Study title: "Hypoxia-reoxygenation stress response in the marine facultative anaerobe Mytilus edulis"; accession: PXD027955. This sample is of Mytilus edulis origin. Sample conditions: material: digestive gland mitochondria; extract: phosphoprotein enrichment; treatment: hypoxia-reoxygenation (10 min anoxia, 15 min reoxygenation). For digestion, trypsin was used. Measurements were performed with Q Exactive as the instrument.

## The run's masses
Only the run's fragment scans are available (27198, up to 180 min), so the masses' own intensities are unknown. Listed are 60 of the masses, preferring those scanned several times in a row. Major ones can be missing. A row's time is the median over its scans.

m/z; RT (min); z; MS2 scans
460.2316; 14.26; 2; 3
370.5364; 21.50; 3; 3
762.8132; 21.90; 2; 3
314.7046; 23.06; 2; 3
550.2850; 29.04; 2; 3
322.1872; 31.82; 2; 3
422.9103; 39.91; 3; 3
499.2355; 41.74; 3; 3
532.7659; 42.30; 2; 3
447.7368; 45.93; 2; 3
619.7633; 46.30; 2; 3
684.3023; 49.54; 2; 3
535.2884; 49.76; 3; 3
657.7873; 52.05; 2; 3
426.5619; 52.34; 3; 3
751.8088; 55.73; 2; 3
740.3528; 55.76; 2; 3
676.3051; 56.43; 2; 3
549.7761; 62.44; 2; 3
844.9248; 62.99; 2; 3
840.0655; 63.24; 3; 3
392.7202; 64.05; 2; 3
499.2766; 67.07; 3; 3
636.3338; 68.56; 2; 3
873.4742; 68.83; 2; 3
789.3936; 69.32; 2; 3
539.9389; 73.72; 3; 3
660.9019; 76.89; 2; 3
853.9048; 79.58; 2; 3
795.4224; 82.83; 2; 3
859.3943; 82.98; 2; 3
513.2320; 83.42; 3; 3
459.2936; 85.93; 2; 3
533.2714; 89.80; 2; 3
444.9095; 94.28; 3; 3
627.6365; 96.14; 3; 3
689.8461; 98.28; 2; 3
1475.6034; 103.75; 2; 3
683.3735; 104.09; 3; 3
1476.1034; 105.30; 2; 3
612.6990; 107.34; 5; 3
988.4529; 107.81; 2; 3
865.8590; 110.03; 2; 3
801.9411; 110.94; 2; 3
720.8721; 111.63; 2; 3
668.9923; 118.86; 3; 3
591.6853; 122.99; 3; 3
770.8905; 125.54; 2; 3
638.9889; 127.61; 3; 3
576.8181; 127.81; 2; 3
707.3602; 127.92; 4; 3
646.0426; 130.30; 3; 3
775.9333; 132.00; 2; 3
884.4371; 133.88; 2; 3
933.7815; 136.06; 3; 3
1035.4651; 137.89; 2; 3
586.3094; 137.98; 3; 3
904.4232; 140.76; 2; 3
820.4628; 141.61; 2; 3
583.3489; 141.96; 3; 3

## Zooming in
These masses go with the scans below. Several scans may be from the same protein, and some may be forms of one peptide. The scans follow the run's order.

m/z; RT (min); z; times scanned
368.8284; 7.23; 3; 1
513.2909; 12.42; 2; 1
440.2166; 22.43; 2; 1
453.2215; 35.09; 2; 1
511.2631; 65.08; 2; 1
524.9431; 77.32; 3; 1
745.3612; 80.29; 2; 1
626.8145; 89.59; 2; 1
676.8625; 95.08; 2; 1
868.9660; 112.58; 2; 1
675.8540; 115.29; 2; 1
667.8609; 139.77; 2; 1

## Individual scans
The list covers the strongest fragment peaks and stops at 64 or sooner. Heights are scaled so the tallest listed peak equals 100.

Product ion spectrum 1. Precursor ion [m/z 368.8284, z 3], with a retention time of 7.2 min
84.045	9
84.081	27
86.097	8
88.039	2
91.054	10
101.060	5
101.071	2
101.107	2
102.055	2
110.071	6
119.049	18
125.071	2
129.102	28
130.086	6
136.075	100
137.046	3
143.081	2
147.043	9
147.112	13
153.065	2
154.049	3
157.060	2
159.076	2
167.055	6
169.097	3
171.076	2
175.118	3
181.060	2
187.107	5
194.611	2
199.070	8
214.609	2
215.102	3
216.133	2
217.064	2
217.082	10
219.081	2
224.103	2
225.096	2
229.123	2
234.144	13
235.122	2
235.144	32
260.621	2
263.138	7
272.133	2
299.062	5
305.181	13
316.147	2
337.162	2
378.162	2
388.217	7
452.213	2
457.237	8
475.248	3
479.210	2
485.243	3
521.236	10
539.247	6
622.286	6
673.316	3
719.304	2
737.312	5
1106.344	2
Peptide call: unknown

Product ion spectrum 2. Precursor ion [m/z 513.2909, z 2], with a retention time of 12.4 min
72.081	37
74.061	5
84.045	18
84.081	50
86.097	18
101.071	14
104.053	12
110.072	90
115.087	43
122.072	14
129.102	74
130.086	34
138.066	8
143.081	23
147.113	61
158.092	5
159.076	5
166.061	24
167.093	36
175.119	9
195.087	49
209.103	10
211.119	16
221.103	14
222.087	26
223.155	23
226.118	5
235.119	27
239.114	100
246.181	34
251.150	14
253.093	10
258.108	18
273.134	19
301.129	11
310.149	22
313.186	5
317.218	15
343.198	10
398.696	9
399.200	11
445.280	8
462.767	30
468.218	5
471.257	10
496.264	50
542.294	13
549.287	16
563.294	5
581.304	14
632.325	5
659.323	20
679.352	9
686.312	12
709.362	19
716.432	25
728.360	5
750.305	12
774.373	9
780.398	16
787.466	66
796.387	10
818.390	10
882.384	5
Peptide call: THAGTLQAVK (0.99)
Matched peaks: V immonium (72.081), a1 (74.061), Q-NH3 immonium (84.045), K-NH3 immonium (84.081), L/I immonium (86.097), Q immonium (101.071), H immonium (110.072), y1-H2O (129.102), y1-NH3 (130.086), y1 (147.113), int. GT (159.076), int. HA (209.103), a2 (211.119), b2-H2O (221.103), b2 (239.114), y2 (246.181), b3 (310.149), int. LQA (313.186), y3 (317.218), int. TLQ (343.198), y4 (445.280), y9(2+) (462.767), b5 (468.218), b6-H2O (563.294), b6 (581.304), b7 (709.362), y7 (716.432), b8 (780.398), y8 (787.466)

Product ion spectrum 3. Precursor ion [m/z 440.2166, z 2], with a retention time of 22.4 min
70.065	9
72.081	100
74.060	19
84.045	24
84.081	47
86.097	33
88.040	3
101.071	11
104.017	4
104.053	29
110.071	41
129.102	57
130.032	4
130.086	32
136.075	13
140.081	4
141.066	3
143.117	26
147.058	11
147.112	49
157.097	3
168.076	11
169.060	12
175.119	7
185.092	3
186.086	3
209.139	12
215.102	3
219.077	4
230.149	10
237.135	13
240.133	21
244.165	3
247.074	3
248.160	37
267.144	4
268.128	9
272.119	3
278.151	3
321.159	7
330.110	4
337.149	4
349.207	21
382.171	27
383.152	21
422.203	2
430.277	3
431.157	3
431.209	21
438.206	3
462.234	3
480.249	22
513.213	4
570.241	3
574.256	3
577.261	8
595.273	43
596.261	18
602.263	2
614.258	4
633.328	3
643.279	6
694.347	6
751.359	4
Peptide call: QGVDMTTK (0.99)
Matched peaks: V immonium (72.081), T immonium (74.060), Q-NH3 immonium (84.045), K-NH3 immonium (84.081), D immonium (88.040), a1 (101.071), M immonium (104.053), y1-H2O (129.102), y1-NH3 (130.086), y1 (147.112), int. GV (157.097), b2-H2O (168.076), b2-NH3 (169.060), b2 (186.086), int. VD (215.102), int. DM-CO (219.077), y2-H2O (230.149), int. DM (247.074), y2 (248.160), b3-H2O (267.144), b3-NH3 (268.128), y3 (349.207), b4-H2O (382.171), b4-NH3 (383.152), p-H2O(2+) (431.209), y4-H2O (462.234), y4 (480.249), b5-H2O (513.213), y5-H2O (577.261), y5 (595.273), b6-H2O (614.258), y6 (694.347), y7 (751.359)

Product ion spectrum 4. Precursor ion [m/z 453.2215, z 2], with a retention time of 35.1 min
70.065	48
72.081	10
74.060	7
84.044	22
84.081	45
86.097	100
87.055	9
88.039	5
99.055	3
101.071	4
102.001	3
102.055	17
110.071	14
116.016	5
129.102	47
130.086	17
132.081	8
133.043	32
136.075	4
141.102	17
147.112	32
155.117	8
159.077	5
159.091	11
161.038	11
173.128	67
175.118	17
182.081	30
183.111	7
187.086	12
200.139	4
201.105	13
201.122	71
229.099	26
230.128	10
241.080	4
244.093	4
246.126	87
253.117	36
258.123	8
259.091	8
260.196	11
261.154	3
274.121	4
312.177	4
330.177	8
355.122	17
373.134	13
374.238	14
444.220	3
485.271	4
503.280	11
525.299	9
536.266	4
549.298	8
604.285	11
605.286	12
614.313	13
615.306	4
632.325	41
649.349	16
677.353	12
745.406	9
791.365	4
Peptide call: C[+57.0215]LEENLK (0.99)
Matched peaks: E-H2O immonium (84.044), K-NH3 immonium (84.081), L/I immonium (86.097), N immonium (87.055), E immonium (102.055), y1-H2O (129.102), y1-NH3 (130.086), a1 (133.043), y1 (147.112), a2 (246.126), y2 (260.196), b2 (274.121), int. EEN-H2O (355.122), int. EEN (373.134), y3 (374.238), p-H2O(2+) (444.220), y4-H2O (485.271), y4 (503.280), y5-H2O (614.313), y5 (632.325), y6 (745.406)

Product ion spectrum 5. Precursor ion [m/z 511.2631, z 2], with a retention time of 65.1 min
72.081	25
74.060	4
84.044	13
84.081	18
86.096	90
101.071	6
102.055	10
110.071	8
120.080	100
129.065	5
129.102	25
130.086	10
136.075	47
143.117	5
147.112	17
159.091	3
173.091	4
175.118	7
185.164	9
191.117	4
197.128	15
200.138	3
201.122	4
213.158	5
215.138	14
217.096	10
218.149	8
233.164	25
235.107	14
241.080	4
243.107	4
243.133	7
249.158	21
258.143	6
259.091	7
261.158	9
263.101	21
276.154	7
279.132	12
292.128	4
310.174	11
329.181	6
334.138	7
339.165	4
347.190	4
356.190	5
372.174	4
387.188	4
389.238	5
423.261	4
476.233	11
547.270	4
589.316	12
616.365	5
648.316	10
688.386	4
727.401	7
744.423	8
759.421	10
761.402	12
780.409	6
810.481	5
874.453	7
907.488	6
Peptide call: FDAVLEEAK (0.99)
Matched peaks: V immonium (72.081), E-H2O immonium (84.044), K-NH3 immonium (84.081), L/I immonium (86.096), E immonium (102.055), F immonium (120.080), y1-H2O (129.102), y1-NH3 (130.086), y1 (147.112), int. VL-CO (185.164), y2-H2O (200.138), y2-NH3 (201.122), int. VL (213.158), int. LE-CO (215.138), y2 (218.149), a2 (235.107), int. EE-H2O (241.080), int. LE (243.133), int. EE (259.091), b2 (263.101), y3-H2O (329.181), b3 (334.138), y3 (347.190), int. LEE (372.174), y4 (476.233), y5 (589.316), y6 (688.386), y7 (759.421), y8 (874.453)
Likely co-fragmented peptide: LYQNLLEK (2+), giving y2 (276.154), y3 (389.238), y5 (616.365), y6 (744.423), y7 (907.488)

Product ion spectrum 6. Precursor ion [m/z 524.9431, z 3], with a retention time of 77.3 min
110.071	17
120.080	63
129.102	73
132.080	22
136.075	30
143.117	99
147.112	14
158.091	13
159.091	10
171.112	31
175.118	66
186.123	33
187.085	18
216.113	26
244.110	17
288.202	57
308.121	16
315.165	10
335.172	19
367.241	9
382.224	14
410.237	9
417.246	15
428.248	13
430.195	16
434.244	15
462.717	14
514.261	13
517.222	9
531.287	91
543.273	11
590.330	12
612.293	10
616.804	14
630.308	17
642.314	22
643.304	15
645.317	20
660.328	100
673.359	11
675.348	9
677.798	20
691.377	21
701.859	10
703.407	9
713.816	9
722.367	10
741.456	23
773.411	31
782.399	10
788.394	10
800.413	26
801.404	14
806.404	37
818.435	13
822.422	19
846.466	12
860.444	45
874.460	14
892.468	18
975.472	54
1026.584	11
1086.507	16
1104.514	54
Peptide call: GLLGKEDSLENEIR (0.99)
Matched peaks: a2 (143.117), y1-NH3 (158.091), b2 (171.112), y1 (175.118), int. GK (186.123), y2 (288.202), int. GKE (315.165), y3 (417.246), int. LGKE (428.248), int. GKED (430.195), y4-NH3 (514.261), y4 (531.287), y10(2+) (616.804), y5-H2O (642.314), y11(2+) (645.317), y5 (660.328), y12(2+) (701.859), y6 (773.411), b8-H2O (782.399), b8 (800.413), y7 (860.444), y8 (975.472), y9-H2O (1086.507), y9 (1104.514)

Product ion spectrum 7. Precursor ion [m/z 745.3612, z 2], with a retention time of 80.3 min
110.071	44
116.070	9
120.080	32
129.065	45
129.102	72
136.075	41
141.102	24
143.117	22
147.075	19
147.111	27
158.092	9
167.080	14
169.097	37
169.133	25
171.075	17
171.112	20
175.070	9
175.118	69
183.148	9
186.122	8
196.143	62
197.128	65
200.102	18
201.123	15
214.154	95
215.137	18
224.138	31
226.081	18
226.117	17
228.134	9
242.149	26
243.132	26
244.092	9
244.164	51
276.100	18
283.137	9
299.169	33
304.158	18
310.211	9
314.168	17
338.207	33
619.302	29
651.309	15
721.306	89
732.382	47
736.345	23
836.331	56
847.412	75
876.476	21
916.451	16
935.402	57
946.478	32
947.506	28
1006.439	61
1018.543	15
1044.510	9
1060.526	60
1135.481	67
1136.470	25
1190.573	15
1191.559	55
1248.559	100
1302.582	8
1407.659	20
Peptide call: QILEAVDYMHDR (0.99)
Matched peaks: H immonium (110.071), Y immonium (136.075), y1-NH3 (158.092), y1 (175.118), a2 (214.154), b2-H2O (224.138), b2 (242.149), int. LEA (314.168), b3-NH3 (338.207), y5 (721.306), p-H2O(2+) (736.345), y6 (836.331), y7 (935.402), y8 (1006.439), y9 (1135.481), y10 (1248.559)

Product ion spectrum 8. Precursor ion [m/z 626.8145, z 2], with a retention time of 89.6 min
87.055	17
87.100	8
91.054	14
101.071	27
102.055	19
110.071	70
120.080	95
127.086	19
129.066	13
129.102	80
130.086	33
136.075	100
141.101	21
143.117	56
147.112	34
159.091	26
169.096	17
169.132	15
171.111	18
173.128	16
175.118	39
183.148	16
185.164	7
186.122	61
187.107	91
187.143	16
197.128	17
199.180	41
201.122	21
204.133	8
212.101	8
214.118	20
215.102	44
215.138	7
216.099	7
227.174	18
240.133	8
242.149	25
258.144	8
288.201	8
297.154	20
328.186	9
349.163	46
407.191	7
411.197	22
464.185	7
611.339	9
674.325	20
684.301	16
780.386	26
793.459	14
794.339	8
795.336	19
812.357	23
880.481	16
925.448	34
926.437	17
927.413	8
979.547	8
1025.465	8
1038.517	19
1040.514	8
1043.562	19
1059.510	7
Peptide call: DVILQNYMEK (0.99)
Matched peaks: N immonium (87.055), Q immonium (101.071), E immonium (102.055), y1-H2O (129.102), y1-NH3 (130.086), Y immonium (136.075), y1 (147.112), a2 (187.107), b2 (215.102), y2-H2O (258.144), b3 (328.186), y3 (407.191), y5 (684.301), y6-H2O (794.339), y6-NH3 (795.336), y6 (812.357), y7 (925.448), y8 (1038.517)

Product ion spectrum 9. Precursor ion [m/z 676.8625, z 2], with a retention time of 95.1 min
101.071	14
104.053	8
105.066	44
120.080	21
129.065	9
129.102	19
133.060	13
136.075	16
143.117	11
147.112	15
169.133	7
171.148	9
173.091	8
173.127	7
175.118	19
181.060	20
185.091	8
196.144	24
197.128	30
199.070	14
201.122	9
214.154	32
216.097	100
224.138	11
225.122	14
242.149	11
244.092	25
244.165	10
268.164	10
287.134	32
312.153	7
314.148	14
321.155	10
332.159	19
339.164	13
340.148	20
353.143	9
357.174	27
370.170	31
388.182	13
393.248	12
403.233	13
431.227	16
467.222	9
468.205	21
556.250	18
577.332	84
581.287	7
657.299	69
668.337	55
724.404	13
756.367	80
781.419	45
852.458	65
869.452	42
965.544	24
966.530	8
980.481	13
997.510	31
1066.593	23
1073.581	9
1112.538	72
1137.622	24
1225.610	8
Peptide call: SQATIAGFPSFVK (0.99)
Matched peaks: Q immonium (101.071), F immonium (120.080), y1-H2O (129.102), y1 (147.112), b2-NH3 (199.070), b2 (216.097), int. IAG (242.149), b3 (287.134), int. FPS-H2O (314.148), int. FPS (332.159), b4-H2O (370.170), b4 (388.182), y3 (393.248), int. PSFV (431.227), y5 (577.332), y6 (724.404), y7 (781.419), y8 (852.458), y9 (965.544), y10 (1066.593), y11 (1137.622)

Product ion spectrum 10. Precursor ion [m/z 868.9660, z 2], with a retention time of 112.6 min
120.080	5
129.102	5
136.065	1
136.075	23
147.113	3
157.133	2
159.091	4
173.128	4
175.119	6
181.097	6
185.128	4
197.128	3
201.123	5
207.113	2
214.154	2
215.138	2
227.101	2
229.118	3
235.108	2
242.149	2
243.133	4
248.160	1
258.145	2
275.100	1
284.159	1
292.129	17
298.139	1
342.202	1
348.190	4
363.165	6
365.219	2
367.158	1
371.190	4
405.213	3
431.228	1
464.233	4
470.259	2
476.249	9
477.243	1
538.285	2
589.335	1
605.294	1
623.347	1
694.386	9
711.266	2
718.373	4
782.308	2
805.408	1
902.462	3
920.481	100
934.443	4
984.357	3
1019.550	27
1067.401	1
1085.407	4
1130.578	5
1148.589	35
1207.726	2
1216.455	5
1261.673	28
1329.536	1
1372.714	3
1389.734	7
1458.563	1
Peptide call: LAYQLEVPEASITFR (0.99)
Matched peaks: F immonium (120.080), Y immonium (136.075), a2 (157.133), int. SI-CO (173.128), y1 (175.119), b2 (185.128), int. VP (197.128), int. SI (201.123), int. AY-CO (207.113), int. QL-CO (214.154), int. IT (215.138), int. PE (227.101), int. EV (229.118), int. AY (235.108), int. QL (242.149), int. LE (243.133), int. YQ (292.129), int. PEA (298.139), int. LEV (342.202), b3 (348.190), int. AYQ (363.165), int. QLE (371.190), int. YQL (405.213), int. QLEV (470.259), b4 (476.249), b5 (589.335), y5 (623.347), y6 (694.386), b6 (718.373), y8 (920.481), y9 (1019.550), y10-H2O (1130.578), y10 (1148.589), y11 (1261.673), y12-NH3 (1372.714), y12 (1389.734)

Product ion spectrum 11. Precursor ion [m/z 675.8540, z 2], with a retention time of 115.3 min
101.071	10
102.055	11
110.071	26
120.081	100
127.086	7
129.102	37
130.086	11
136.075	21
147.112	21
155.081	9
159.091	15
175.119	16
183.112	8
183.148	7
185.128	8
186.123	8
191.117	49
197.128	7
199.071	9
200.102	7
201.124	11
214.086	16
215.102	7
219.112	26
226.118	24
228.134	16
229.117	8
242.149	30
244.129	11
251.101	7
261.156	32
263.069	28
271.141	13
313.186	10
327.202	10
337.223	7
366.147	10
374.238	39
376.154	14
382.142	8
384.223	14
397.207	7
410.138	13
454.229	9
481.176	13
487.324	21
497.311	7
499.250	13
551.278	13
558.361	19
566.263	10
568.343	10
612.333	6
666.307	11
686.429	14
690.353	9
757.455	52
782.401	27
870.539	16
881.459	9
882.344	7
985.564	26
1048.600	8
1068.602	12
Peptide call: AFM[+15.9949]DLAQAILNK (0.99)
Matched peaks: Q immonium (101.071), F immonium (120.081), y1-H2O (129.102), y1-NH3 (130.086), y1 (147.112), int. LA (185.128), a2 (191.117), int. AQ (200.102), int. DL-CO (201.124), b2 (219.112), int. LN (228.134), int. DL (229.117), y2-NH3 (244.129), y2 (261.156), int. M[+15.9949]D (263.069), int. AQA (271.141), int. LAQ (313.186), b3 (366.147), y3 (374.238), int. M[+15.9949]DL (376.154), int. LAQA (384.223), int. FM[+15.9949]D (410.138), b4 (481.176), y4 (487.324), y5 (558.361), y7 (757.455), y8 (870.539), y9 (985.564), y10-CH4SO (1068.602)

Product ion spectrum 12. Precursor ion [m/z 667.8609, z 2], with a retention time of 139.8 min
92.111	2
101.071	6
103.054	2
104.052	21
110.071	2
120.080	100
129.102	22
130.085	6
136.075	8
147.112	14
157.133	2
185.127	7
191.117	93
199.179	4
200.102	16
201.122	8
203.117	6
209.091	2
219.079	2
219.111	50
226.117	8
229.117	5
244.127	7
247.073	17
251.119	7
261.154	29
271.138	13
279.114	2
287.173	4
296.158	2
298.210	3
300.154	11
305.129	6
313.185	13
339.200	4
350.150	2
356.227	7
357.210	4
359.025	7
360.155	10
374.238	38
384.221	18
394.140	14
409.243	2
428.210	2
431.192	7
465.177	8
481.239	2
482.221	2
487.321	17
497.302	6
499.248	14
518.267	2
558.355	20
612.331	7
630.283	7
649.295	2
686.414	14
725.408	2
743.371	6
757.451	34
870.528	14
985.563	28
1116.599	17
Relative to scan 11, the neutral mass is about 15.99 Da lighter. Recurring here: that scan's y1, y2, y3, y4, y5, y7, y8 and y9. Shifted by that mass: scan 11's b4 to 465.177.
Peptide call: AFMDLAQAILNK (0.99)
Matched peaks: Q immonium (101.071), M immonium (104.052), F immonium (120.080), y1-H2O (129.102), y1-NH3 (130.085), y1 (147.112), int. LA-CO (157.133), int. LA (185.127), a2 (191.117), int. AQ (200.102), int. DL-CO (201.122), int. MD-CO (219.079), b2 (219.111), int. DL (229.117), y2-NH3 (244.127), int. MD (247.073), int. FM-CO (251.119), y2 (261.154), int. AQA (271.138), int. FM (279.114), int. AIL (298.210), int. DLA (300.154), int. LAQ (313.185), b3 (350.150), y3-H2O (356.227), y3-NH3 (357.210), int. MDL (360.155), y3 (374.238), int. LAQA (384.221), int. FMD (394.140), int. DLAQ (428.210), int. MDLA (431.192), b4 (465.177), y4 (487.321), y5 (558.355), b6 (649.295), y6 (686.414), y7 (757.451), y8 (870.528), y9 (985.563), y10 (1116.599)

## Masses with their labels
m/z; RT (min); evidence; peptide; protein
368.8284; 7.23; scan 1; unknown; -
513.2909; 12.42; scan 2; THAGTLQAVK; CAMK1 (A0A8S3VBA8)
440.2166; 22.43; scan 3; QGVDMTTK; RAB10 (A0A8S3SSB2)
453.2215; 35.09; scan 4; C[+57.0215]LEENLK; Amino acid transporter (A0A8S3VD63)
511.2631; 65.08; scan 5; FDAVLEEAK; hydroxymethylglutaryl-CoA lyase (A0A8S3SFH5)
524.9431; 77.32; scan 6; GLLGKEDSLENEIR; CAMK1 (A0A8S3VBA8)
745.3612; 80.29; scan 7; QILEAVDYMHDR; CAMK1 (A0A8S3VBA8)
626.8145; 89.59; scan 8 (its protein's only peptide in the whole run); DVILQNYMEK; TNFSF14 (A0A8S3V3K8) (rests on one peptide)
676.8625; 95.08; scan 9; SQATIAGFPSFVK; hydroxymethylglutaryl-CoA lyase (A0A8S3SFH5)
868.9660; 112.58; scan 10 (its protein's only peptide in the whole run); LAYQLEVPEASITFR; TOM40 (A0A8S3UX57) (rests on one peptide)
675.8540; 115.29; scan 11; AFM[+15.9949]DLAQAILNK; RAB10 (A0A8S3SSB2)
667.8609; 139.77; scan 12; AFMDLAQAILNK; RAB10 (A0A8S3SSB2)

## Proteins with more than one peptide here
- Scans 2, 6 and 7: 3 peptides of CAMK1 (MEDL_66573, A0A8S3VBA8). These scans cover residues 46-55, 61-74 and 130-141 of its 292 residues.
- Scans 3, 11 and 12: 2 peptides of RAB10 (MEDL_33036, A0A8S3SSB2). These scans cover residues 162-173 and 183-190 of its 199 residues.
- Scans 5 and 9: 2 peptides of hydroxymethylglutaryl-CoA lyase (MEDL_30552, A0A8S3SFH5). These scans cover residues 20-32 and 149-157 of its 330 residues.